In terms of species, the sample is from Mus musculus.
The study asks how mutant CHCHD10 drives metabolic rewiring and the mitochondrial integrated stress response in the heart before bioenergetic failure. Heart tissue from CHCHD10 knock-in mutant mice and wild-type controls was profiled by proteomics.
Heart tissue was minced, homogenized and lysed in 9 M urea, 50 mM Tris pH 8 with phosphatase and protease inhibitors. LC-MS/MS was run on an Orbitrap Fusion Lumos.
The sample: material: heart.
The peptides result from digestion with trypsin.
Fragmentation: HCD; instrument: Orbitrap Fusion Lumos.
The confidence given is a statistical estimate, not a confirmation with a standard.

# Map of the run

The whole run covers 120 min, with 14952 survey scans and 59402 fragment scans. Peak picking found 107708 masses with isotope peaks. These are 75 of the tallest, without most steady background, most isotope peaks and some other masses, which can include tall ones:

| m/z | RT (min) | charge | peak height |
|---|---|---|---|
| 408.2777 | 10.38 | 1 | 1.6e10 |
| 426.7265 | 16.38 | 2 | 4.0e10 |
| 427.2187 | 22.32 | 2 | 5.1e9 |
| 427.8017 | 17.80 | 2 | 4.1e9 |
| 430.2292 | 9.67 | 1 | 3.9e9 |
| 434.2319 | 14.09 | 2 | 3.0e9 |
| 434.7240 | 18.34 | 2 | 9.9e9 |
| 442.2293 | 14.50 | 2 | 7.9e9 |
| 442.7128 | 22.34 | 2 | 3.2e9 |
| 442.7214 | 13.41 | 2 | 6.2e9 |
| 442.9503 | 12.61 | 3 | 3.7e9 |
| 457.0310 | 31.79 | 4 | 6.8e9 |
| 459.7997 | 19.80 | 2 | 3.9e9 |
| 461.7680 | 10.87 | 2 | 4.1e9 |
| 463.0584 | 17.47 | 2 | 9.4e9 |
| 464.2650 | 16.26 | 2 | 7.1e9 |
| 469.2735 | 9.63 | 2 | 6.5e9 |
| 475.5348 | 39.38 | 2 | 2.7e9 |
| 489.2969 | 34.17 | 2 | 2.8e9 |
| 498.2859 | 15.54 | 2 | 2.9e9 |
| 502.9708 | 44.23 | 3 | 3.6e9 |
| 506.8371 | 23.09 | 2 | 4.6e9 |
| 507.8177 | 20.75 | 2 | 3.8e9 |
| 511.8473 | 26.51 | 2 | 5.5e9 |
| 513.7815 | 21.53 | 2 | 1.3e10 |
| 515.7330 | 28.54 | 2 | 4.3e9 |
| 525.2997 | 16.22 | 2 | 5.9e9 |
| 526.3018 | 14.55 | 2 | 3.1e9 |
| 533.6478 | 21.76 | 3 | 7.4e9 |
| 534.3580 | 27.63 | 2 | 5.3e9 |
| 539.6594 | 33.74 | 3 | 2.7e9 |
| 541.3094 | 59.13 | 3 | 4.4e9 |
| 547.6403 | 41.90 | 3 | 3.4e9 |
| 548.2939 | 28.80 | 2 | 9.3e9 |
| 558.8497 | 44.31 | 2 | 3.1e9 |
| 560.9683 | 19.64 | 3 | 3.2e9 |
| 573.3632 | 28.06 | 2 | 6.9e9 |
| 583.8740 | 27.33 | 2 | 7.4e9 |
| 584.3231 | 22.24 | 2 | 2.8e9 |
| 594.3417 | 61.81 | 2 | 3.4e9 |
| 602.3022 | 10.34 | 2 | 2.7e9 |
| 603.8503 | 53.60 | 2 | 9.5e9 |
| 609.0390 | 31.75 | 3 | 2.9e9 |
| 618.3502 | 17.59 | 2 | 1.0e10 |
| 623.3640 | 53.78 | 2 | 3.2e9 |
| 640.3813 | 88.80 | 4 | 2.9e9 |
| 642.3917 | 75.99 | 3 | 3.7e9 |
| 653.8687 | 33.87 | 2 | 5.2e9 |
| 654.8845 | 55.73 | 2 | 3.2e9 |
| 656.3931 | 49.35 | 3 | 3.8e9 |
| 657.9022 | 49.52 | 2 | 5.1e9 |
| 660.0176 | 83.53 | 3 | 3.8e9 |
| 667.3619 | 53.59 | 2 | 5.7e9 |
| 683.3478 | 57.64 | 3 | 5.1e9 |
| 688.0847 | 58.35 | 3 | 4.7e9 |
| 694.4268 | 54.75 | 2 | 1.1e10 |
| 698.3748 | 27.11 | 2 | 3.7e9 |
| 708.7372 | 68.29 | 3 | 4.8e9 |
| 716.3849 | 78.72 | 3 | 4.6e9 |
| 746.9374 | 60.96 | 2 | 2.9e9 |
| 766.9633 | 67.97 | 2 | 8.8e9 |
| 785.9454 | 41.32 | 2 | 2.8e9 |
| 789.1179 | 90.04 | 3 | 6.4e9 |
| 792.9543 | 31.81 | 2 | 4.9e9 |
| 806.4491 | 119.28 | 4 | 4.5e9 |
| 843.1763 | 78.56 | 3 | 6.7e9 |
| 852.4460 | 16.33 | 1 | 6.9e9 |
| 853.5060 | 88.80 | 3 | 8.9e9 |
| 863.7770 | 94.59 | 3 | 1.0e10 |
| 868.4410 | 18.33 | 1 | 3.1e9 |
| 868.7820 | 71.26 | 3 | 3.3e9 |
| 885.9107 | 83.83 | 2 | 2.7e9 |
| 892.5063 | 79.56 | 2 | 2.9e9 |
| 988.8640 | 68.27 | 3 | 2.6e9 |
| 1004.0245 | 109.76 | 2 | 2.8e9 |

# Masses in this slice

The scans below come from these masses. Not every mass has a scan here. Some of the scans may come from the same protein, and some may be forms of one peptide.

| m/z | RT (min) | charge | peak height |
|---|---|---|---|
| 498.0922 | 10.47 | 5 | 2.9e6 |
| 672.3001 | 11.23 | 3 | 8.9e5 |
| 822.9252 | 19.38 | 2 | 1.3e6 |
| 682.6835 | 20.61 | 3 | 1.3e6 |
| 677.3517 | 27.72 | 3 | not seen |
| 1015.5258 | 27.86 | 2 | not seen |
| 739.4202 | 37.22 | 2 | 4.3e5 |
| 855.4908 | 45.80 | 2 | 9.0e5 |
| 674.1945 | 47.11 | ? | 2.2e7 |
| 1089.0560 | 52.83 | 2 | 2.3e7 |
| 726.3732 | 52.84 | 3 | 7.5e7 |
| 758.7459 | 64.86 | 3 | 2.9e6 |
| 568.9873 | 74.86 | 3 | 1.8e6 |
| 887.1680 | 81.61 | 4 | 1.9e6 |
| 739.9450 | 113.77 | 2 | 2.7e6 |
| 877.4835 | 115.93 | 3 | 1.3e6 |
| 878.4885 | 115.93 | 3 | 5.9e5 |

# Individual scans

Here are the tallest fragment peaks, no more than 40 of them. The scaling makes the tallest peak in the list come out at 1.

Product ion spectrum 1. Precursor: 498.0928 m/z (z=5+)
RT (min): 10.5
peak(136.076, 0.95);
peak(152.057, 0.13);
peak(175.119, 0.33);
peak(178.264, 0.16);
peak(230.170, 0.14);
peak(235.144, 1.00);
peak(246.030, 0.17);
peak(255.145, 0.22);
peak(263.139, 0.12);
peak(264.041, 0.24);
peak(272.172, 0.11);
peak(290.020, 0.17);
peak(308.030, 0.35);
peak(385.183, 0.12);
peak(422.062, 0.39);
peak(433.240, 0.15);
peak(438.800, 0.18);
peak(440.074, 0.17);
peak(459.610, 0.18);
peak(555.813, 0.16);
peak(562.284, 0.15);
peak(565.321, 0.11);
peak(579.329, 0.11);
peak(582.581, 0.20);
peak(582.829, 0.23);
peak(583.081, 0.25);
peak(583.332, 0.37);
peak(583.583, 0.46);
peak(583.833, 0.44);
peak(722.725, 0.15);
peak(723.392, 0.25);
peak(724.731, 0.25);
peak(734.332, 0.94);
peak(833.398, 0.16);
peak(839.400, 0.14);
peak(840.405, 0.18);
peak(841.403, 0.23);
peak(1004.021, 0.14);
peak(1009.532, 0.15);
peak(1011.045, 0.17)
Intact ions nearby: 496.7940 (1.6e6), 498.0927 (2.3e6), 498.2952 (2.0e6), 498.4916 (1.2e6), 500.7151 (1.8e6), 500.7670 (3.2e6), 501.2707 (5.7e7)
Interpretation: [+304.2071]-K[+304.2071]RPAAEDSSSQNK[+304.2071]R
Assignment confidence: 0.60
Not ruled out: anything else (0.40)
Fragment ions:
peak(136.076, 0.95) (unassigned);
peak(152.057, 0.13) (unassigned);
peak(175.119, 0.33) (y1+);
peak(178.264, 0.16) (unassigned);
peak(230.170, 0.14) (unassigned);
peak(235.144, 1.00) (unassigned);
peak(246.030, 0.17) (unassigned);
peak(255.145, 0.22) (unassigned);
peak(263.139, 0.12) (unassigned);
peak(264.041, 0.24) (unassigned);
peak(272.172, 0.11) (unassigned);
peak(290.020, 0.17) (unassigned);
peak(308.030, 0.35) (unassigned);
peak(385.183, 0.12) (unassigned);
peak(422.062, 0.39) (unassigned);
peak(433.240, 0.15) (unassigned);
peak(438.800, 0.18) (b2-NH3++);
peak(440.074, 0.17) (unassigned);
peak(459.610, 0.18) (b7+++);
peak(555.813, 0.16) (y7++);
peak(562.284, 0.15) (unassigned);
peak(565.321, 0.11) (unassigned);
peak(579.329, 0.11) (unassigned);
peak(582.581, 0.20) (unassigned);
peak(582.829, 0.23) (unassigned);
peak(583.081, 0.25) (unassigned);
peak(583.332, 0.37) (unassigned);
peak(583.583, 0.46) (unassigned);
peak(583.833, 0.44) (unassigned);
peak(722.725, 0.15) (unassigned);
peak(723.392, 0.25) (unassigned);
peak(724.731, 0.25) (unassigned);
peak(734.332, 0.94) (unassigned);
peak(833.398, 0.16) (unassigned);
peak(839.400, 0.14) (unassigned);
peak(840.405, 0.18) (unassigned);
peak(841.403, 0.23) (unassigned);
peak(1004.021, 0.14) (unassigned);
peak(1009.532, 0.15) (unassigned);
peak(1011.045, 0.17) (unassigned)

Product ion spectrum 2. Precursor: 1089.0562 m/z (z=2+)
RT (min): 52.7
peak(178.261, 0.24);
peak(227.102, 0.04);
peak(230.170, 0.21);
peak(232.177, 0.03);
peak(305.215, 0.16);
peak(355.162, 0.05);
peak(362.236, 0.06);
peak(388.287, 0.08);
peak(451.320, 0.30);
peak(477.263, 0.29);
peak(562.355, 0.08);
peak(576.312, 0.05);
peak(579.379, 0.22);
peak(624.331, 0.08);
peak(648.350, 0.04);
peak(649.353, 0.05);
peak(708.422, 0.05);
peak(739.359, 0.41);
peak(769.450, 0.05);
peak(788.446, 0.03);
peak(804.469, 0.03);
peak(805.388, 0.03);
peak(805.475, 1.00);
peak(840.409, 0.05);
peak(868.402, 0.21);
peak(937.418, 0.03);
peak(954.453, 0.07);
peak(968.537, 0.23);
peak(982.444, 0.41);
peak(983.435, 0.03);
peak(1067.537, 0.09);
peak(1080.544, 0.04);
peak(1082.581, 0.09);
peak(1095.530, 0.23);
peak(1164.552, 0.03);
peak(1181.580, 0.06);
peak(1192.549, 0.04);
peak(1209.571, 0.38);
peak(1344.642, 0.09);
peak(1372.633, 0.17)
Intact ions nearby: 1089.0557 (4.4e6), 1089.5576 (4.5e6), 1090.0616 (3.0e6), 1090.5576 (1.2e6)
Interpretation: [+304.2071]-GDFDENLNYPEQK[+304.2071]
Assignment confidence: 0.99
Fragment ions:
peak(178.261, 0.24) (unassigned);
peak(227.102, 0.04) (int(PE));
peak(230.170, 0.21) (unassigned);
peak(232.177, 0.03) (unassigned);
peak(305.215, 0.16) (tag ion);
peak(355.162, 0.05) (int(PEQ));
peak(362.236, 0.06) (b1+);
peak(388.287, 0.08) (unassigned);
peak(451.320, 0.30) (y1+);
peak(477.263, 0.29) (b2+);
peak(562.355, 0.08) (y2-NH3+);
peak(576.312, 0.05) (unassigned);
peak(579.379, 0.22) (y2+);
peak(624.331, 0.08) (b3+);
peak(648.350, 0.04) (unassigned);
peak(649.353, 0.05) (unassigned);
peak(708.422, 0.05) (y3+);
peak(739.359, 0.41) (b4+);
peak(769.450, 0.05) (unassigned);
peak(788.446, 0.03) (y4-NH3+);
peak(804.469, 0.03) (unassigned);
peak(805.388, 0.03) (unassigned);
peak(805.475, 1.00) (y4+);
peak(840.409, 0.05) (a5+);
peak(868.402, 0.21) (b5+);
peak(937.418, 0.03) (unassigned);
peak(954.453, 0.07) (a6+);
peak(968.537, 0.23) (y5+);
peak(982.444, 0.41) (b6+);
peak(983.435, 0.03) (unassigned);
peak(1067.537, 0.09) (a7+);
peak(1080.544, 0.04) (prec-NH3++);
peak(1082.581, 0.09) (y6+);
peak(1095.530, 0.23) (b7+);
peak(1164.552, 0.03) (unassigned);
peak(1181.580, 0.06) (a8+);
peak(1192.549, 0.04) (b8-NH3+);
peak(1209.571, 0.38) (b8+);
peak(1344.642, 0.09) (a9+);
peak(1372.633, 0.17) (b9+)

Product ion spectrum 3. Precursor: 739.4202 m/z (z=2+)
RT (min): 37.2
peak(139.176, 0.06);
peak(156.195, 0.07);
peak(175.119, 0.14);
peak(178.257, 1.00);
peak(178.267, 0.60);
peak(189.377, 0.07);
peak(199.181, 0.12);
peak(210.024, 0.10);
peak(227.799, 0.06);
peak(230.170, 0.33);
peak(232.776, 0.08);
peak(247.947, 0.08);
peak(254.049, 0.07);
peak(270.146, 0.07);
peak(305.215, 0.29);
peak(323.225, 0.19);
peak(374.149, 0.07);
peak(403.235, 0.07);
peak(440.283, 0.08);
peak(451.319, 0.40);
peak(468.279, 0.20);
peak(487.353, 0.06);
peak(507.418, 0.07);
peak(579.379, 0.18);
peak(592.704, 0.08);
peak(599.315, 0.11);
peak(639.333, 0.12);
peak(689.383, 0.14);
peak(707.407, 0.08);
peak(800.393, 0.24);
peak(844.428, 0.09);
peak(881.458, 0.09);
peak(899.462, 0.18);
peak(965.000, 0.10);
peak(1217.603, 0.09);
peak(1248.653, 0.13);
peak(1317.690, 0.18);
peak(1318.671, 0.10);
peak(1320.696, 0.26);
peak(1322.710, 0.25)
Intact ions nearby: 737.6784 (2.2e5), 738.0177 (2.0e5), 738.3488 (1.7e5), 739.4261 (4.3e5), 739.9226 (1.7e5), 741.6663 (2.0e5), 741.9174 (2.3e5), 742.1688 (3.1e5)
Interpretation: [+304.2071]-YMNSVQK[+304.2071]
Assignment confidence: 0.98
Fragment ions:
peak(139.176, 0.06) (unassigned);
peak(156.195, 0.07) (unassigned);
peak(175.119, 0.14) (unassigned);
peak(178.257, 1.00) (unassigned);
peak(178.267, 0.60) (unassigned);
peak(189.377, 0.07) (unassigned);
peak(199.181, 0.12) (unassigned);
peak(210.024, 0.10) (unassigned);
peak(227.799, 0.06) (unassigned);
peak(230.170, 0.33) (unassigned);
peak(232.776, 0.08) (unassigned);
peak(247.947, 0.08) (unassigned);
peak(254.049, 0.07) (unassigned);
peak(270.146, 0.07) (unassigned);
peak(305.215, 0.29) (tag ion);
peak(323.225, 0.19) (unassigned);
peak(374.149, 0.07) (unassigned);
peak(403.235, 0.07) (unassigned);
peak(440.283, 0.08) (a1+);
peak(451.319, 0.40) (y1+);
peak(468.279, 0.20) (b1+);
peak(487.353, 0.06) (unassigned);
peak(507.418, 0.07) (unassigned);
peak(579.379, 0.18) (y2+);
peak(592.704, 0.08) (unassigned);
peak(599.315, 0.11) (b2+);
peak(639.333, 0.12) (unassigned);
peak(689.383, 0.14) (unassigned);
peak(707.407, 0.08) (unassigned);
peak(800.393, 0.24) (b4+);
peak(844.428, 0.09) (unassigned);
peak(881.458, 0.09) (b5-H2O+);
peak(899.462, 0.18) (b5+);
peak(965.000, 0.10) (unassigned);
peak(1217.603, 0.09) (unassigned);
peak(1248.653, 0.13) (unassigned);
peak(1317.690, 0.18) (unassigned);
peak(1318.671, 0.10) (unassigned);
peak(1320.696, 0.26) (unassigned);
peak(1322.710, 0.25) (unassigned)

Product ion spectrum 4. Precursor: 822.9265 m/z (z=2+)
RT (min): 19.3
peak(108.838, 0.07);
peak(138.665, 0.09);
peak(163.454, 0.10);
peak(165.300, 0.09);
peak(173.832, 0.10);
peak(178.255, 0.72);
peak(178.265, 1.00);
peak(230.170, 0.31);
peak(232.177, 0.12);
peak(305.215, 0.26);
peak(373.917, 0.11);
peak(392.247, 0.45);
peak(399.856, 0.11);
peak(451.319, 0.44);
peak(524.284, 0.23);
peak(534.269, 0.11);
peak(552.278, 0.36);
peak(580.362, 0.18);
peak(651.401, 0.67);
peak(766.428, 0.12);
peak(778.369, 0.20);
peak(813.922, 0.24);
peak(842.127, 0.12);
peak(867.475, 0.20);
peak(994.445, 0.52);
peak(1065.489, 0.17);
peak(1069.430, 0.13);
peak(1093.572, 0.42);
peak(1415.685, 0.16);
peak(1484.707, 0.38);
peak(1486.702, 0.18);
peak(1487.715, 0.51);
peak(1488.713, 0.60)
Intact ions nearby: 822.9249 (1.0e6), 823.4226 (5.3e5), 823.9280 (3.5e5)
Interpretation: [+304.2071]-SC[+57.0215]PETDAEK[+304.2071]
Assignment confidence: 0.99
Fragment ions:
peak(108.838, 0.07) (unassigned);
peak(138.665, 0.09) (unassigned);
peak(163.454, 0.10) (unassigned);
peak(165.300, 0.09) (unassigned);
peak(173.832, 0.10) (unassigned);
peak(178.255, 0.72) (unassigned);
peak(178.265, 1.00) (unassigned);
peak(230.170, 0.31) (unassigned);
peak(232.177, 0.12) (unassigned);
peak(305.215, 0.26) (tag ion);
peak(373.917, 0.11) (unassigned);
peak(392.247, 0.45) (b1+);
peak(399.856, 0.11) (unassigned);
peak(451.319, 0.44) (y1+);
peak(524.284, 0.23) (a2+);
peak(534.269, 0.11) (b2-H2O+);
peak(552.278, 0.36) (b2+);
peak(580.362, 0.18) (y2+);
peak(651.401, 0.67) (y3+);
peak(766.428, 0.12) (y4+);
peak(778.369, 0.20) (b4+);
peak(813.922, 0.24) (prec-H2O++);
peak(842.127, 0.12) (unassigned);
peak(867.475, 0.20) (y5+);
peak(994.445, 0.52) (b6+);
peak(1065.489, 0.17) (b7+);
peak(1069.430, 0.13) (unassigned);
peak(1093.572, 0.42) (y7+);
peak(1415.685, 0.16) (unassigned);
peak(1484.707, 0.38) (unassigned);
peak(1486.702, 0.18) (unassigned);
peak(1487.715, 0.51) (unassigned);
peak(1488.713, 0.60) (unassigned)

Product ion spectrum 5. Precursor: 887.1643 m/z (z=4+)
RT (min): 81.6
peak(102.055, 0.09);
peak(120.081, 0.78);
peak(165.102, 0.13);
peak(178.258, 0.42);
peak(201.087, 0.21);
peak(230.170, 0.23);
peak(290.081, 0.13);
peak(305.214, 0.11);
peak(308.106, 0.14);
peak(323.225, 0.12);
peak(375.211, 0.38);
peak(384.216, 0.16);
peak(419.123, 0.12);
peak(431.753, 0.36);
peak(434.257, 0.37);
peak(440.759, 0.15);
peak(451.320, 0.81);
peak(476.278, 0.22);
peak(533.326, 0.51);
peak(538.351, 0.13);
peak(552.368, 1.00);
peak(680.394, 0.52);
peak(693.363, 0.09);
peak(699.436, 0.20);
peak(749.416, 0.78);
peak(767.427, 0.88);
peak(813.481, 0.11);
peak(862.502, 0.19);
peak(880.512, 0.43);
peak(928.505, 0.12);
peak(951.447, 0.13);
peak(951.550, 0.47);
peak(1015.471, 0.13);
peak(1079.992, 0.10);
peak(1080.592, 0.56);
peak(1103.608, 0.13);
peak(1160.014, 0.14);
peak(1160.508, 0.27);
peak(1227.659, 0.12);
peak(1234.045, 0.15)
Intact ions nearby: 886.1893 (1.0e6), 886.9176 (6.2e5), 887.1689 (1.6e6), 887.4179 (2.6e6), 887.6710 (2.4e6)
Interpretation: [+304.2071]-EVFSLAEFC[+57.0215]EEEEEERQGDDNFTK[+304.2071]
Assignment confidence: 0.90
Fragment ions:
peak(102.055, 0.09) (Imm-E);
peak(120.081, 0.78) (Imm-F);
peak(165.102, 0.13) (unassigned);
peak(178.258, 0.42) (unassigned);
peak(201.087, 0.21) (int(AE));
peak(230.170, 0.23) (unassigned);
peak(290.081, 0.13) (int(C[+57.0215]E));
peak(305.214, 0.11) (tag ion);
peak(308.106, 0.14) (int(FC[+57.0215]));
peak(323.225, 0.12) (unassigned);
peak(375.211, 0.38) (unassigned);
peak(384.216, 0.16) (unassigned);
peak(419.123, 0.12) (int(C[+57.0215]EE));
peak(431.753, 0.36) (unassigned);
peak(434.257, 0.37) (b1+);
peak(440.759, 0.15) (unassigned);
peak(451.320, 0.81) (y1+);
peak(476.278, 0.22) (unassigned);
peak(533.326, 0.51) (b2+);
peak(538.351, 0.13) (unassigned);
peak(552.368, 1.00) (y2+);
peak(680.394, 0.52) (b3+);
peak(693.363, 0.09) (unassigned);
peak(699.436, 0.20) (y3+);
peak(749.416, 0.78) (b4-H2O+);
peak(767.427, 0.88) (b4+);
peak(813.481, 0.11) (y4+);
peak(862.502, 0.19) (b5-H2O+);
peak(880.512, 0.43) (b5+);
peak(928.505, 0.12) (y5+);
peak(951.447, 0.13) (unassigned);
peak(951.550, 0.47) (b6+);
peak(1015.471, 0.13) (y14++);
peak(1079.992, 0.10) (y15++);
peak(1080.592, 0.56) (b7+);
peak(1103.608, 0.13) (unassigned);
peak(1160.014, 0.14) (y16++);
peak(1160.508, 0.27) (y16++ M+1);
peak(1227.659, 0.12) (b8+);
peak(1234.045, 0.15) (unassigned)

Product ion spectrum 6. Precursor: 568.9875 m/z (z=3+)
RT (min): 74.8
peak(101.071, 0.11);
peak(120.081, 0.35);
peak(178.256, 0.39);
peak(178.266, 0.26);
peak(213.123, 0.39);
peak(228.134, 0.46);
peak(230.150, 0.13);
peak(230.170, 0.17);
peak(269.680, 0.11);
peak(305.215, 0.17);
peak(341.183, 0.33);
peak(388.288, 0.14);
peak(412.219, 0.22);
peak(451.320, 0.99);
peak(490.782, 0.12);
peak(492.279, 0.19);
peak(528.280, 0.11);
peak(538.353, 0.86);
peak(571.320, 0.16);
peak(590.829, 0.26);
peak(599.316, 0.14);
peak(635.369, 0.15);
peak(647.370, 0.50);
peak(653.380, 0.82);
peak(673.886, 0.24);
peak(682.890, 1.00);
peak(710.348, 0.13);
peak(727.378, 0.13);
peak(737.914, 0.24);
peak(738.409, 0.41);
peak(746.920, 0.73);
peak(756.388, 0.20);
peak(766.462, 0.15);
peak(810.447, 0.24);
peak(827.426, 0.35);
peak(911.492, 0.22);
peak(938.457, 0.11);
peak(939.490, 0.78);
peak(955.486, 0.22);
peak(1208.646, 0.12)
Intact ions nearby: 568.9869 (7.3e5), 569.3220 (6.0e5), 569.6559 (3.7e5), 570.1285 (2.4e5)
Interpretation: [+42.0106]-AVQALREELDSK[+304.2071]
Assignment confidence: 0.99
Fragment ions:
peak(101.071, 0.11) (Imm-Q);
peak(120.081, 0.35) (unassigned);
peak(178.256, 0.39) (unassigned);
peak(178.266, 0.26) (unassigned);
peak(213.123, 0.39) (b2+);
peak(228.134, 0.46) (int(VQ));
peak(230.150, 0.13) (unassigned);
peak(230.170, 0.17) (unassigned);
peak(269.680, 0.11) (y2++);
peak(305.215, 0.17) (tag ion);
peak(341.183, 0.33) (b3+);
peak(388.288, 0.14) (unassigned);
peak(412.219, 0.22) (b4+);
peak(451.320, 0.99) (y1+);
peak(490.782, 0.12) (unassigned);
peak(492.279, 0.19) (unassigned);
peak(528.280, 0.11) (int(LREE));
peak(538.353, 0.86) (y2+);
peak(571.320, 0.16) (unassigned);
peak(590.829, 0.26) (y7++);
peak(599.316, 0.14) (unassigned);
peak(635.369, 0.15) (y3-H2O+);
peak(647.370, 0.50) (y8++);
peak(653.380, 0.82) (y3+);
peak(673.886, 0.24) (y9-H2O++);
peak(682.890, 1.00) (y9++);
peak(710.348, 0.13) (unassigned);
peak(727.378, 0.13) (unassigned);
peak(737.914, 0.24) (y10-H2O++);
peak(738.409, 0.41) (y10-NH3++);
peak(746.920, 0.73) (y10++);
peak(756.388, 0.20) (unassigned);
peak(766.462, 0.15) (y4+);
peak(810.447, 0.24) (b7+);
peak(827.426, 0.35) (unassigned);
peak(911.492, 0.22) (a8+);
peak(938.457, 0.11) (unassigned);
peak(939.490, 0.78) (b8+);
peak(955.486, 0.22) (unassigned);
peak(1208.646, 0.12) (unassigned)

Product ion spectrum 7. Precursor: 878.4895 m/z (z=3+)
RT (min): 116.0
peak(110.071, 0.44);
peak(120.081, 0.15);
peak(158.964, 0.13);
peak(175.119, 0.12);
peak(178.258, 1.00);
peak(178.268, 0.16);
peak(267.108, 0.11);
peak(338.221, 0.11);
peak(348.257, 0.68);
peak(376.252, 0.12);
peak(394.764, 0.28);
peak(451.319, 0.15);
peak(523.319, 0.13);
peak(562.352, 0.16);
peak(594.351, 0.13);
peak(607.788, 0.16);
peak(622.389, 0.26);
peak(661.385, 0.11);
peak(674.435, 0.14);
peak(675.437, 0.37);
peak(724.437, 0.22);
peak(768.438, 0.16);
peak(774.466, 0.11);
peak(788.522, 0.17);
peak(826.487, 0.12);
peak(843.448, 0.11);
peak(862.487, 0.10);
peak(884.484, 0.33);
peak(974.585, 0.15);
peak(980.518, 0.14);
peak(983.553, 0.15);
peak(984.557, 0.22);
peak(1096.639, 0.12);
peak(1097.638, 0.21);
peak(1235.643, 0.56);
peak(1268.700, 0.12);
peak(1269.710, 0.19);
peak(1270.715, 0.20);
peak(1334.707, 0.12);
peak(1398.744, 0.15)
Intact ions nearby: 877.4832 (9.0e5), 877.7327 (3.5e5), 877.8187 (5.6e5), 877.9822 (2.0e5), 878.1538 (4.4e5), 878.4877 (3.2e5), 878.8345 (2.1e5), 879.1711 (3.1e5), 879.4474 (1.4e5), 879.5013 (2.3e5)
Interpretation: [+304.2071]-AFVFDVLHEGC[+57.0215]LITPPELLR selected as M+3
Assignment confidence: 0.90
Fragment ions:
peak(110.071, 0.44) (Imm-H);
peak(120.081, 0.15) (Imm-F);
peak(158.964, 0.13) (unassigned);
peak(175.119, 0.12) (y1+);
peak(178.258, 1.00) (unassigned);
peak(178.268, 0.16) (unassigned);
peak(267.108, 0.11) (unassigned);
peak(338.221, 0.11) (unassigned);
peak(348.257, 0.68) (a1+);
peak(376.252, 0.12) (b1+);
peak(394.764, 0.28) (unassigned);
peak(451.319, 0.15) (unassigned);
peak(523.319, 0.13) (b2+);
peak(562.352, 0.16) (unassigned);
peak(594.351, 0.13) (unassigned);
peak(607.788, 0.16) (unassigned);
peak(622.389, 0.26) (b3+);
peak(661.385, 0.11) (unassigned);
peak(674.435, 0.14) (unassigned);
peak(675.437, 0.37) (unassigned);
peak(724.437, 0.22) (y6+);
peak(768.438, 0.16) (unassigned);
peak(774.466, 0.11) (unassigned);
peak(788.522, 0.17) (unassigned);
peak(826.487, 0.12) (unassigned);
peak(843.448, 0.11) (unassigned);
peak(862.487, 0.10) (unassigned);
peak(884.484, 0.33) (b5+);
peak(974.585, 0.15) (unassigned);
peak(980.518, 0.14) (unassigned);
peak(983.553, 0.15) (b6+);
peak(984.557, 0.22) (b6+ M+1);
peak(1096.639, 0.12) (b7+);
peak(1097.638, 0.21) (b7+ M+1);
peak(1235.643, 0.56) (unassigned);
peak(1268.700, 0.12) (y11+);
peak(1269.710, 0.19) (y11+ M+1);
peak(1270.715, 0.20) (y11+ M+2);
peak(1334.707, 0.12) (unassigned);
peak(1398.744, 0.15) (unassigned)

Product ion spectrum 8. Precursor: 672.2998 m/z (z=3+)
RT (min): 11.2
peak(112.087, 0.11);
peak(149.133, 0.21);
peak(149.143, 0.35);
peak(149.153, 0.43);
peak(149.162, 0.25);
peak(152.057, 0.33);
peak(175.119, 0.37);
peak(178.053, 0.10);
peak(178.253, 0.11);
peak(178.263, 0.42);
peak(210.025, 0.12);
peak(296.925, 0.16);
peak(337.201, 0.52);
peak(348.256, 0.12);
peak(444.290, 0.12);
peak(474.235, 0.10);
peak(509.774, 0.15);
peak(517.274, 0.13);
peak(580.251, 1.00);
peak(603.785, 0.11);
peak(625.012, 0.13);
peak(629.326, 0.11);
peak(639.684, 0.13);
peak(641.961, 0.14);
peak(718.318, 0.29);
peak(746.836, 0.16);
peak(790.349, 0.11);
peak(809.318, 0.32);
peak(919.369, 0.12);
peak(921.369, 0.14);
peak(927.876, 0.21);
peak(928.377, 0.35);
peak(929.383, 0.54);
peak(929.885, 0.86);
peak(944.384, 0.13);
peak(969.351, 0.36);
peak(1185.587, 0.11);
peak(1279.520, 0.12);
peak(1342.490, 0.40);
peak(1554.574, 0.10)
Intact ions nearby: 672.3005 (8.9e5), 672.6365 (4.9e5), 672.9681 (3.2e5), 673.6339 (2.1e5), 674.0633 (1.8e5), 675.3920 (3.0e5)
Interpretation: [+304.2071]-RPDGC[+57.0215]GVC[+57.0215]GGDGSTC[+57.0215]R
Assignment confidence: 0.99
Fragment ions:
peak(112.087, 0.11) (Imm-R-NH3);
peak(149.133, 0.21) (unassigned);
peak(149.143, 0.35) (unassigned);
peak(149.153, 0.43) (unassigned);
peak(149.162, 0.25) (unassigned);
peak(152.057, 0.33) (unassigned);
peak(175.119, 0.37) (y1+);
peak(178.053, 0.10) (unassigned);
peak(178.253, 0.11) (unassigned);
peak(178.263, 0.42) (unassigned);
peak(210.025, 0.12) (unassigned);
peak(296.925, 0.16) (unassigned);
peak(337.201, 0.52) (b3++);
peak(348.256, 0.12) (unassigned);
peak(444.290, 0.12) (unassigned);
peak(474.235, 0.10) (b6++);
peak(509.774, 0.15) (unassigned);
peak(517.274, 0.13) (unassigned);
peak(580.251, 1.00) (y5+);
peak(603.785, 0.11) (b8++);
peak(625.012, 0.13) (unassigned);
peak(629.326, 0.11) (unassigned);
peak(639.684, 0.13) (unassigned);
peak(641.961, 0.14) (unassigned);
peak(718.318, 0.29) (b11++);
peak(746.836, 0.16) (b12++);
peak(790.349, 0.11) (b13++);
peak(809.318, 0.32) (y8+);
peak(919.369, 0.12) (unassigned);
peak(921.369, 0.14) (unassigned);
peak(927.876, 0.21) (unassigned);
peak(928.377, 0.35) (unassigned);
peak(929.383, 0.54) (unassigned);
peak(929.885, 0.86) (unassigned);
peak(944.384, 0.13) (unassigned);
peak(969.351, 0.36) (y9+);
peak(1185.587, 0.11) (unassigned);
peak(1279.520, 0.12) (unassigned);
peak(1342.490, 0.40) (y13+);
peak(1554.574, 0.10) (y15+)

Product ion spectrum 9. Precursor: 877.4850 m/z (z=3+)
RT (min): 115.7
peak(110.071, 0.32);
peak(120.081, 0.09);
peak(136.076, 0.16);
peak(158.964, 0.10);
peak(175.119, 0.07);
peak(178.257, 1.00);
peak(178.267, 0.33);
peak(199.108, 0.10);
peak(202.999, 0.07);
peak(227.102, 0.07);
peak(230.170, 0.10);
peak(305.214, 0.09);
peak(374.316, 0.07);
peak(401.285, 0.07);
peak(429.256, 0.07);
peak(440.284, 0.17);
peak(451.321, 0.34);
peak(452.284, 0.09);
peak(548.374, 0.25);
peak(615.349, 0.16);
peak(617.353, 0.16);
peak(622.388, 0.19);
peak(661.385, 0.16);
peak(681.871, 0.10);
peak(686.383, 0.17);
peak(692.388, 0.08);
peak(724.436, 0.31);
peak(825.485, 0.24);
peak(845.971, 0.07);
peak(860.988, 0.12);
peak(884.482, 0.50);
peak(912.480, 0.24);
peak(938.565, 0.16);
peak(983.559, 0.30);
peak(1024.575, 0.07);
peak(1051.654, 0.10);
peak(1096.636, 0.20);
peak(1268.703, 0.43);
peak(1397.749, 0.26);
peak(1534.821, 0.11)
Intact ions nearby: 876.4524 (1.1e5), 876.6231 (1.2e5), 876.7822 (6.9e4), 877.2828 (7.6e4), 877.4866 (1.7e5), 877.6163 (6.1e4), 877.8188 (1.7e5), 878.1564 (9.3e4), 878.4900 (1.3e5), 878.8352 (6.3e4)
Interpretation: [+304.2071]-AFVFDVLHEGC[+57.0215]LITPPELLR
Assignment confidence: 0.98
Fragment ions:
peak(110.071, 0.32) (Imm-H);
peak(120.081, 0.09) (Imm-F);
peak(136.076, 0.16) (unassigned);
peak(158.964, 0.10) (unassigned);
peak(175.119, 0.07) (y1+);
peak(178.257, 1.00) (unassigned);
peak(178.267, 0.33) (unassigned);
peak(199.108, 0.10) (int(TP));
peak(202.999, 0.07) (unassigned);
peak(227.102, 0.07) (int(PE));
peak(230.170, 0.10) (unassigned);
peak(305.214, 0.09) (tag ion);
peak(374.316, 0.07) (unassigned);
peak(401.285, 0.07) (y3+);
peak(429.256, 0.07) (unassigned);
peak(440.284, 0.17) (unassigned);
peak(451.321, 0.34) (unassigned);
peak(452.284, 0.09) (unassigned);
peak(548.374, 0.25) (unassigned);
peak(615.349, 0.16) (unassigned);
peak(617.353, 0.16) (b8++);
peak(622.388, 0.19) (b3+);
peak(661.385, 0.16) (unassigned);
peak(681.871, 0.10) (b9++);
peak(686.383, 0.17) (unassigned);
peak(692.388, 0.08) (unassigned);
peak(724.436, 0.31) (y6+);
peak(825.485, 0.24) (y7+);
peak(845.971, 0.07) (unassigned);
peak(860.988, 0.12) (unassigned);
peak(884.482, 0.50) (b5+);
peak(912.480, 0.24) (unassigned);
peak(938.565, 0.16) (y8+);
peak(983.559, 0.30) (b6+);
peak(1024.575, 0.07) (unassigned);
peak(1051.654, 0.10) (y9+);
peak(1096.636, 0.20) (b7+);
peak(1268.703, 0.43) (y11+);
peak(1397.749, 0.26) (y12+);
peak(1534.821, 0.11) (y13+)

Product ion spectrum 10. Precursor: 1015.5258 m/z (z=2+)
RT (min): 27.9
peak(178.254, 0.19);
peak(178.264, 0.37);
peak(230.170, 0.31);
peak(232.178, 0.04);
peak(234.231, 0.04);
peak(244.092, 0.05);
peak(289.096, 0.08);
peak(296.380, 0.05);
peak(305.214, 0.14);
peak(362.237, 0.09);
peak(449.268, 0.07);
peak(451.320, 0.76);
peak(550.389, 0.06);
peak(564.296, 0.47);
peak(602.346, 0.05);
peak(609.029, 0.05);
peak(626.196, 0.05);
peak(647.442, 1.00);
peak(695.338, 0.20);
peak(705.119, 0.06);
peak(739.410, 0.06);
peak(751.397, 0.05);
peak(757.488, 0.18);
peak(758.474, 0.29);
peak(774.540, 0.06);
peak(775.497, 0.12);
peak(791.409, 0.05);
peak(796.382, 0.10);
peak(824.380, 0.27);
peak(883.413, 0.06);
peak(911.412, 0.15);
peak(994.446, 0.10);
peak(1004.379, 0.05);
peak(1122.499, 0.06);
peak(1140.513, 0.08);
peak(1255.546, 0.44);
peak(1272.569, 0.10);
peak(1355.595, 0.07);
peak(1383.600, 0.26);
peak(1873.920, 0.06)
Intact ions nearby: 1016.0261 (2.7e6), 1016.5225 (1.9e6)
Interpretation: [+304.2071]-GSDMESTQDQPVK[+304.2071]
Assignment confidence: 0.99
Fragment ions:
peak(178.254, 0.19) (unassigned);
peak(178.264, 0.37) (unassigned);
peak(230.170, 0.31) (unassigned);
peak(232.178, 0.04) (unassigned);
peak(234.231, 0.04) (unassigned);
peak(244.092, 0.05) (int(QD));
peak(289.096, 0.08) (unassigned);
peak(296.380, 0.05) (unassigned);
peak(305.214, 0.14) (tag ion);
peak(362.237, 0.09) (b1+);
peak(449.268, 0.07) (b2+);
peak(451.320, 0.76) (y1+);
peak(550.389, 0.06) (y2+);
peak(564.296, 0.47) (b3+);
peak(602.346, 0.05) (unassigned);
peak(609.029, 0.05) (unassigned);
peak(626.196, 0.05) (unassigned);
peak(647.442, 1.00) (y3+);
peak(695.338, 0.20) (b4+);
peak(705.119, 0.06) (unassigned);
peak(739.410, 0.06) (unassigned);
peak(751.397, 0.05) (unassigned);
peak(757.488, 0.18) (y4-H2O+);
peak(758.474, 0.29) (y4-NH3+);
peak(774.540, 0.06) (unassigned);
peak(775.497, 0.12) (y4+);
peak(791.409, 0.05) (unassigned);
peak(796.382, 0.10) (a5+);
peak(824.380, 0.27) (b5+);
peak(883.413, 0.06) (a6+);
peak(911.412, 0.15) (b6+);
peak(994.446, 0.10) (b7-H2O+);
peak(1004.379, 0.05) (unassigned);
peak(1122.499, 0.06) (b8-H2O+);
peak(1140.513, 0.08) (b8+);
peak(1255.546, 0.44) (b9+);
peak(1272.569, 0.10) (unassigned);
peak(1355.595, 0.07) (unassigned);
peak(1383.600, 0.26) (b10+);
peak(1873.920, 0.06) (unassigned)

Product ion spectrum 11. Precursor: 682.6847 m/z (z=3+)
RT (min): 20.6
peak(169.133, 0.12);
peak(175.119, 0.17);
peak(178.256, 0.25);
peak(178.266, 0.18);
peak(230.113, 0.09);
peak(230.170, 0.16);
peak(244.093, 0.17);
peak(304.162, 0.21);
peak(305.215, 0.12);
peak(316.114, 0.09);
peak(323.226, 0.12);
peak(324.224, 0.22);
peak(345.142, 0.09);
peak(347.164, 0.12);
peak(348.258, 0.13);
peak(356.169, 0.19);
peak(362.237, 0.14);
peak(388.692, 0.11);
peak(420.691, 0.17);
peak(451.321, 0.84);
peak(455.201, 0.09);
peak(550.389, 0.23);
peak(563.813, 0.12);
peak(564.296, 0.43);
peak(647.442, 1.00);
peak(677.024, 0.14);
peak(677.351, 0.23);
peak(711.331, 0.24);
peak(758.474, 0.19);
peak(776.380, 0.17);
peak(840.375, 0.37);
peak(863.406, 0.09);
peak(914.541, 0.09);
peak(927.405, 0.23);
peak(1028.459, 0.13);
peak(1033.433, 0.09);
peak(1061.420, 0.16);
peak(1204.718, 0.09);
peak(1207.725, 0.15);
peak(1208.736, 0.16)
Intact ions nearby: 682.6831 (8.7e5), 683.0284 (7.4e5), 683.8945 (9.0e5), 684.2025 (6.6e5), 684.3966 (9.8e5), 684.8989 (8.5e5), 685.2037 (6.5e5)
Relative to scan 10, the neutral mass is about 16.00 Da heavier. Recurring here: scan 10's b1+, b3+, y1+, y2+ and y3+. Shifted by that mass: that scan's b4+ to 711.33, b5+ to 840.38, b6+ to 927.41.
Interpretation: [+304.2071]-GSDM[+15.9949]ESTQDQPVK[+304.2071]
Assignment confidence: 0.99
Fragment ions:
peak(169.133, 0.12) (unassigned);
peak(175.119, 0.17) (unassigned);
peak(178.256, 0.25) (unassigned);
peak(178.266, 0.18) (unassigned);
peak(230.113, 0.09) (int(TQ));
peak(230.170, 0.16) (unassigned);
peak(244.093, 0.17) (int(QD));
peak(304.162, 0.21) (unassigned);
peak(305.215, 0.12) (tag ion);
peak(316.114, 0.09) (unassigned);
peak(323.226, 0.12) (unassigned);
peak(324.224, 0.22) (y3++);
peak(345.142, 0.09) (int(TQD));
peak(347.164, 0.12) (unassigned);
peak(348.258, 0.13) (unassigned);
peak(356.169, 0.19) (unassigned);
peak(362.237, 0.14) (b1+);
peak(388.692, 0.11) (unassigned);
peak(420.691, 0.17) (unassigned);
peak(451.321, 0.84) (y1+);
peak(455.201, 0.09) (unassigned);
peak(550.389, 0.23) (y2+);
peak(563.813, 0.12) (unassigned);
peak(564.296, 0.43) (b3+);
peak(647.442, 1.00) (y3+);
peak(677.024, 0.14) (unassigned);
peak(677.351, 0.23) (unassigned);
peak(711.331, 0.24) (b4+);
peak(758.474, 0.19) (y4-NH3+);
peak(776.380, 0.17) (b5-CH4SO+);
peak(840.375, 0.37) (b5+);
peak(863.406, 0.09) (b6-CH4SO+);
peak(914.541, 0.09) (unassigned);
peak(927.405, 0.23) (b6+);
peak(1028.459, 0.13) (b7+);
peak(1033.433, 0.09) (unassigned);
peak(1061.420, 0.16) (unassigned);
peak(1204.718, 0.09) (unassigned);
peak(1207.725, 0.15) (unassigned);
peak(1208.736, 0.16) (unassigned)

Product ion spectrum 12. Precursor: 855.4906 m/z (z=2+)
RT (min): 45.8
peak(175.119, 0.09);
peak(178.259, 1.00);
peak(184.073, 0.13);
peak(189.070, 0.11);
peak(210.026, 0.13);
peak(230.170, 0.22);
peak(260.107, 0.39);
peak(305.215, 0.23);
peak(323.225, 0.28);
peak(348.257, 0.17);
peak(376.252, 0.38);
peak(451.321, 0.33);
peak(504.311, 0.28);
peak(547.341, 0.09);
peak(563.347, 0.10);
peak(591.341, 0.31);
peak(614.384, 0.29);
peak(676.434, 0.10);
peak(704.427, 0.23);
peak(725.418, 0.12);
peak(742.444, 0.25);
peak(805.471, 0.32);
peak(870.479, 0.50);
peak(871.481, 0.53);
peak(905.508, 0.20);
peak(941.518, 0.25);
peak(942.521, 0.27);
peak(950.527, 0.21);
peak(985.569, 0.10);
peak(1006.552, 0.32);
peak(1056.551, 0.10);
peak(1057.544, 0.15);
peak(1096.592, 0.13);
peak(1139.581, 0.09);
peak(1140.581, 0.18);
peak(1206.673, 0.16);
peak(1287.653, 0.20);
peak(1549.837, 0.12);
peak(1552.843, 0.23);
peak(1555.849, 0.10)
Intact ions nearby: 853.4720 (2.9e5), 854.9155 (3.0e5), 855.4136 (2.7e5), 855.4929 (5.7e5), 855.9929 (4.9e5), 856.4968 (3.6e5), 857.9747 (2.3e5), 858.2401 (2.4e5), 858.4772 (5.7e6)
Interpretation: [+304.2071]-AQSLTYQYK[+304.2071]
Assignment confidence: 0.99
Fragment ions:
peak(175.119, 0.09) (unassigned);
peak(178.259, 1.00) (unassigned);
peak(184.073, 0.13) (unassigned);
peak(189.070, 0.11) (unassigned);
peak(210.026, 0.13) (unassigned);
peak(230.170, 0.22) (unassigned);
peak(260.107, 0.39) (unassigned);
peak(305.215, 0.23) (tag ion);
peak(323.225, 0.28) (unassigned);
peak(348.257, 0.17) (a1+);
peak(376.252, 0.38) (b1+);
peak(451.321, 0.33) (y1+);
peak(504.311, 0.28) (b2+);
peak(547.341, 0.09) (unassigned);
peak(563.347, 0.10) (a3+);
peak(591.341, 0.31) (b3+);
peak(614.384, 0.29) (y2+);
peak(676.434, 0.10) (a4+);
peak(704.427, 0.23) (b4+);
peak(725.418, 0.12) (y3-NH3+);
peak(742.444, 0.25) (y3+);
peak(805.471, 0.32) (b5+);
peak(870.479, 0.50) (unassigned);
peak(871.481, 0.53) (unassigned);
peak(905.508, 0.20) (y4+);
peak(941.518, 0.25) (unassigned);
peak(942.521, 0.27) (unassigned);
peak(950.527, 0.21) (b6-H2O+);
peak(985.569, 0.10) (unassigned);
peak(1006.552, 0.32) (y5+);
peak(1056.551, 0.10) (unassigned);
peak(1057.544, 0.15) (unassigned);
peak(1096.592, 0.13) (b7+);
peak(1139.581, 0.09) (unassigned);
peak(1140.581, 0.18) (unassigned);
peak(1206.673, 0.16) (y7+);
peak(1287.653, 0.20) (unassigned);
peak(1549.837, 0.12) (unassigned);
peak(1552.843, 0.23) (unassigned);
peak(1555.849, 0.10) (unassigned)

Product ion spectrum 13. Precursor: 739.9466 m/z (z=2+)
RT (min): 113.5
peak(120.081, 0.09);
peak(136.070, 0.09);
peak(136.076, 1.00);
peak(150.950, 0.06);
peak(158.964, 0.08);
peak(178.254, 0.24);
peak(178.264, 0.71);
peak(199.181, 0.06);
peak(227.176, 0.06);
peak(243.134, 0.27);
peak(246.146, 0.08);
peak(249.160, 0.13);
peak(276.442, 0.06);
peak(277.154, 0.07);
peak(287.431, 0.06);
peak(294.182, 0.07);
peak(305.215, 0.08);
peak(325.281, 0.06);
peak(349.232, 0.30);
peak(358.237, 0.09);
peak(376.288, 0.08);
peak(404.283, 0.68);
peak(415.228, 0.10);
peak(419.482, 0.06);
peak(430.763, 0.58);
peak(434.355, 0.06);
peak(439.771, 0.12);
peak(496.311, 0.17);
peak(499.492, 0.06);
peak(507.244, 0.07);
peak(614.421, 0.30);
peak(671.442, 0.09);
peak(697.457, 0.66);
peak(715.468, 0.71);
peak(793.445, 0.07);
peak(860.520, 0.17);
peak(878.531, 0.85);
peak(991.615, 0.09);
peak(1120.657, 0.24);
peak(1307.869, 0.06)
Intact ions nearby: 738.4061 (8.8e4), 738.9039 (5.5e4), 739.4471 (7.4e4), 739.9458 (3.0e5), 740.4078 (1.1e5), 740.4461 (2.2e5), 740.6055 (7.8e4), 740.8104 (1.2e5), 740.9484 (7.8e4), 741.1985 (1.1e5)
Interpretation: [+304.2071]-VPITYLELLN
Assignment confidence: 0.99
Fragment ions:
peak(120.081, 0.09) (unassigned);
peak(136.070, 0.09) (unassigned);
peak(136.076, 1.00) (Imm-Y);
peak(150.950, 0.06) (unassigned);
peak(158.964, 0.08) (unassigned);
peak(178.254, 0.24) (unassigned);
peak(178.264, 0.71) (unassigned);
peak(199.181, 0.06) (int(LL-CO));
peak(227.176, 0.06) (int(LL));
peak(243.134, 0.27) (int(LE));
peak(246.146, 0.08) (y2+);
peak(249.160, 0.13) (int(YL-CO));
peak(276.442, 0.06) (unassigned);
peak(277.154, 0.07) (int(YL));
peak(287.431, 0.06) (unassigned);
peak(294.182, 0.07) (unassigned);
peak(305.215, 0.08) (tag ion);
peak(325.281, 0.06) (unassigned);
peak(349.232, 0.30) (unassigned);
peak(358.237, 0.09) (unassigned);
peak(376.288, 0.08) (a1+);
peak(404.283, 0.68) (b1+);
peak(415.228, 0.10) (unassigned);
peak(419.482, 0.06) (unassigned);
peak(430.763, 0.58) (unassigned);
peak(434.355, 0.06) (unassigned);
peak(439.771, 0.12) (unassigned);
peak(496.311, 0.17) (unassigned);
peak(499.492, 0.06) (unassigned);
peak(507.244, 0.07) (int(TYLE));
peak(614.421, 0.30) (b3+);
peak(671.442, 0.09) (unassigned);
peak(697.457, 0.66) (b4-H2O+);
peak(715.468, 0.71) (b4+);
peak(793.445, 0.07) (unassigned);
peak(860.520, 0.17) (b5-H2O+);
peak(878.531, 0.85) (b5+);
peak(991.615, 0.09) (b6+);
peak(1120.657, 0.24) (b7+);
peak(1307.869, 0.06) (unassigned)

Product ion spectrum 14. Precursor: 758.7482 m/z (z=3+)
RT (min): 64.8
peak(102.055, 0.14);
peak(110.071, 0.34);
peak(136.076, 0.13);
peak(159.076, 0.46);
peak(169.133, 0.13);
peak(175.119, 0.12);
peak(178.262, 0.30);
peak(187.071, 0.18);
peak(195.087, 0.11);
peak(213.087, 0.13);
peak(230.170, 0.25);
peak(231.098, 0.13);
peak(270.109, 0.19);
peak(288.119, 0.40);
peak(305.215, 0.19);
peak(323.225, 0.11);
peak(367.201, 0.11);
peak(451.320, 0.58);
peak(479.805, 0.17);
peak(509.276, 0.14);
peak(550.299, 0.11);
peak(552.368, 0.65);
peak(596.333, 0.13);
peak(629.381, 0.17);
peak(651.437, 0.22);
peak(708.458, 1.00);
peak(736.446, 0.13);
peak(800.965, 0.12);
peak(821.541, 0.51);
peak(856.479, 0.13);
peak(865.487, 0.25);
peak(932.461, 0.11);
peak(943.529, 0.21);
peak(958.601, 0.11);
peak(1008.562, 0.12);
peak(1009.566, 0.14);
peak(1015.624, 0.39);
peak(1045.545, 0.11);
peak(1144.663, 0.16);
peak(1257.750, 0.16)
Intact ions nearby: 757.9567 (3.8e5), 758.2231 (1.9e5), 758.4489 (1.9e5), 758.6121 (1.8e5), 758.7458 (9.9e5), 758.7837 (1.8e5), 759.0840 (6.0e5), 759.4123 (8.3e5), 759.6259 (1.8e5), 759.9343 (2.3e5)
Interpretation: [+304.2071]-YQHVGQVLLFQAPEAGGR
Assignment confidence: 0.90
Fragment ions:
peak(102.055, 0.14) (Imm-E);
peak(110.071, 0.34) (Imm-H);
peak(136.076, 0.13) (Imm-Y);
peak(159.076, 0.46) (unassigned);
peak(169.133, 0.13) (unassigned);
peak(175.119, 0.12) (y1+);
peak(178.262, 0.30) (unassigned);
peak(187.071, 0.18) (unassigned);
peak(195.087, 0.11) (unassigned);
peak(213.087, 0.13) (unassigned);
peak(230.170, 0.25) (unassigned);
peak(231.098, 0.13) (unassigned);
peak(270.109, 0.19) (unassigned);
peak(288.119, 0.40) (unassigned);
peak(305.215, 0.19) (tag ion);
peak(323.225, 0.11) (unassigned);
peak(367.201, 0.11) (b3++);
peak(451.320, 0.58) (unassigned);
peak(479.805, 0.17) (unassigned);
peak(509.276, 0.14) (b6++);
peak(550.299, 0.11) (b7-NH3++);
peak(552.368, 0.65) (unassigned);
peak(596.333, 0.13) (b2+);
peak(629.381, 0.17) (unassigned);
peak(651.437, 0.22) (unassigned);
peak(708.458, 1.00) (unassigned);
peak(736.446, 0.13) (unassigned);
peak(800.965, 0.12) (unassigned);
peak(821.541, 0.51) (unassigned);
peak(856.479, 0.13) (unassigned);
peak(865.487, 0.25) (unassigned);
peak(932.461, 0.11) (y9+);
peak(943.529, 0.21) (unassigned);
peak(958.601, 0.11) (unassigned);
peak(1008.562, 0.12) (unassigned);
peak(1009.566, 0.14) (unassigned);
peak(1015.624, 0.39) (unassigned);
peak(1045.545, 0.11) (y10+);
peak(1144.663, 0.16) (unassigned);
peak(1257.750, 0.16) (unassigned)

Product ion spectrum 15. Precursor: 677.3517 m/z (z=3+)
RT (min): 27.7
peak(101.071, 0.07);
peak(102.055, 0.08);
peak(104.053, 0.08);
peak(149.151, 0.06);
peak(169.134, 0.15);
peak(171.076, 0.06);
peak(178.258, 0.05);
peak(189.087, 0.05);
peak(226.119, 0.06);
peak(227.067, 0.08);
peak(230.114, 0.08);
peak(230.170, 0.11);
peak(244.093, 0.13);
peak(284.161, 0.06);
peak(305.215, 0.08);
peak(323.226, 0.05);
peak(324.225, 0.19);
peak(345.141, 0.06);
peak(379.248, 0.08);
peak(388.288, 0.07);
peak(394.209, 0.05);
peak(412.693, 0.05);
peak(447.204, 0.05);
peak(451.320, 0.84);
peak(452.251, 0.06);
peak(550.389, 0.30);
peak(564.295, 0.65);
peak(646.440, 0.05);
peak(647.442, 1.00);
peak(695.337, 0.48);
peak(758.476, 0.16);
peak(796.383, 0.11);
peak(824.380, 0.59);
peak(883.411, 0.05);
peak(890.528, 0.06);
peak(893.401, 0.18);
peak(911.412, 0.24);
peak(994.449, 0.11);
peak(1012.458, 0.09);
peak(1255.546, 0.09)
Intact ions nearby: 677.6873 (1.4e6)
The same neutral mass as scan 10, in a different charge state and at about the same time. The peaks in common include that scan's b3+, b4+, b5+, b6+, b9+, y1+, y2+ and y3+.
Interpretation: [+304.2071]-GSDMESTQDQPVK[+304.2071]
Assignment confidence: 0.99
Fragment ions:
peak(101.071, 0.07) (Imm-Q);
peak(102.055, 0.08) (Imm-E);
peak(104.053, 0.08) (Imm-M);
peak(149.151, 0.06) (unassigned);
peak(169.134, 0.15) (unassigned);
peak(171.076, 0.06) (int(ST-H2O));
peak(178.258, 0.05) (unassigned);
peak(189.087, 0.05) (int(ST));
peak(226.119, 0.06) (int(QP));
peak(227.067, 0.08) (unassigned);
peak(230.114, 0.08) (int(TQ));
peak(230.170, 0.11) (unassigned);
peak(244.093, 0.13) (int(QD));
peak(284.161, 0.06) (unassigned);
peak(305.215, 0.08) (tag ion);
peak(323.226, 0.05) (unassigned);
peak(324.225, 0.19) (y3++);
peak(345.141, 0.06) (int(TQD));
peak(379.248, 0.08) (unassigned);
peak(388.288, 0.07) (unassigned);
peak(394.209, 0.05) (unassigned);
peak(412.693, 0.05) (unassigned);
peak(447.204, 0.05) (unassigned);
peak(451.320, 0.84) (y1+);
peak(452.251, 0.06) (unassigned);
peak(550.389, 0.30) (y2+);
peak(564.295, 0.65) (b3+);
peak(646.440, 0.05) (unassigned);
peak(647.442, 1.00) (y3+);
peak(695.337, 0.48) (b4+);
peak(758.476, 0.16) (y4-NH3+);
peak(796.383, 0.11) (a5+);
peak(824.380, 0.59) (b5+);
peak(883.411, 0.05) (a6+);
peak(890.528, 0.06) (y5+);
peak(893.401, 0.18) (b6-H2O+);
peak(911.412, 0.24) (b6+);
peak(994.449, 0.11) (b7-H2O+);
peak(1012.458, 0.09) (b7+);
peak(1255.546, 0.09) (b9+)

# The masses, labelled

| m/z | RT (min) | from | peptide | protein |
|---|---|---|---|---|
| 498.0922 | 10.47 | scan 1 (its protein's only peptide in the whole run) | [+304.2071]-K[+304.2071]RPAAEDSSSQNK[+304.2071]R (uncertain) | Cdkn1b, if the peptide is right (rests on one peptide) |
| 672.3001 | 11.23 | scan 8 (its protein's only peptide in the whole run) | [+304.2071]-RPDGC[+57.0215]GVC[+57.0215]GGDGSTC[+57.0215]R | Adamtsl4 (rests on one peptide) |
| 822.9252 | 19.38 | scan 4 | [+304.2071]-SC[+57.0215]PETDAEK[+304.2071] | Crot |
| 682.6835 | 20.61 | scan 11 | [+304.2071]-GSDM[+15.9949]ESTQDQPVK[+304.2071] | Nmt1 |
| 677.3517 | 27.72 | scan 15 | [+304.2071]-GSDMESTQDQPVK[+304.2071] | Nmt1 |
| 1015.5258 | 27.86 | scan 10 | [+304.2071]-GSDMESTQDQPVK[+304.2071] | Nmt1 |
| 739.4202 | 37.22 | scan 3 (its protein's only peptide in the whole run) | [+304.2071]-YMNSVQK[+304.2071] | Erbin (rests on one peptide) |
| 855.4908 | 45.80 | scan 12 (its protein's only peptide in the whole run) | [+304.2071]-AQSLTYQYK[+304.2071] | Elp6 (rests on one peptide) |
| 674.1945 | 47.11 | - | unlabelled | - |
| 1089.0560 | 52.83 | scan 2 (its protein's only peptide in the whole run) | [+304.2071]-GDFDENLNYPEQK[+304.2071] | Vps29 (rests on one peptide) |
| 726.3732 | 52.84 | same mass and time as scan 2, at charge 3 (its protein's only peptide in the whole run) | [+304.2071]-GDFDENLNYPEQK[+304.2071] | Vps29 (rests on one peptide) |
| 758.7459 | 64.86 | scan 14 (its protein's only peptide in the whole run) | [+304.2071]-YQHVGQVLLFQAPEAGGR | Itgal (rests on one peptide) |
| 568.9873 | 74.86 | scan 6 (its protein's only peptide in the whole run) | [+42.0106]-AVQALREELDSK[+304.2071] | Vma22 (rests on one peptide) |
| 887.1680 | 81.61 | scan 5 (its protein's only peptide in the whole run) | [+304.2071]-EVFSLAEFC[+57.0215]EEEEEERQGDDNFTK[+304.2071] | Fam114a2 (rests on one peptide) |
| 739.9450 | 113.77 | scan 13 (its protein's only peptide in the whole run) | [+304.2071]-VPITYLELLN | Sh3glb1 (rests on one peptide) |
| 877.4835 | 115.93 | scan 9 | [+304.2071]-AFVFDVLHEGC[+57.0215]LITPPELLR | Crot |
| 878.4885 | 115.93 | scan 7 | [+304.2071]-AFVFDVLHEGC[+57.0215]LITPPELLR selected as M+3 | Crot |

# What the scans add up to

- Scans 4, 7 and 9: 2 peptides of Peroxisomal carnitine O-octanoyltransferase (Crot, Q9DC50). These scans cover residues 200-219 and 583-591 of its 612 residues.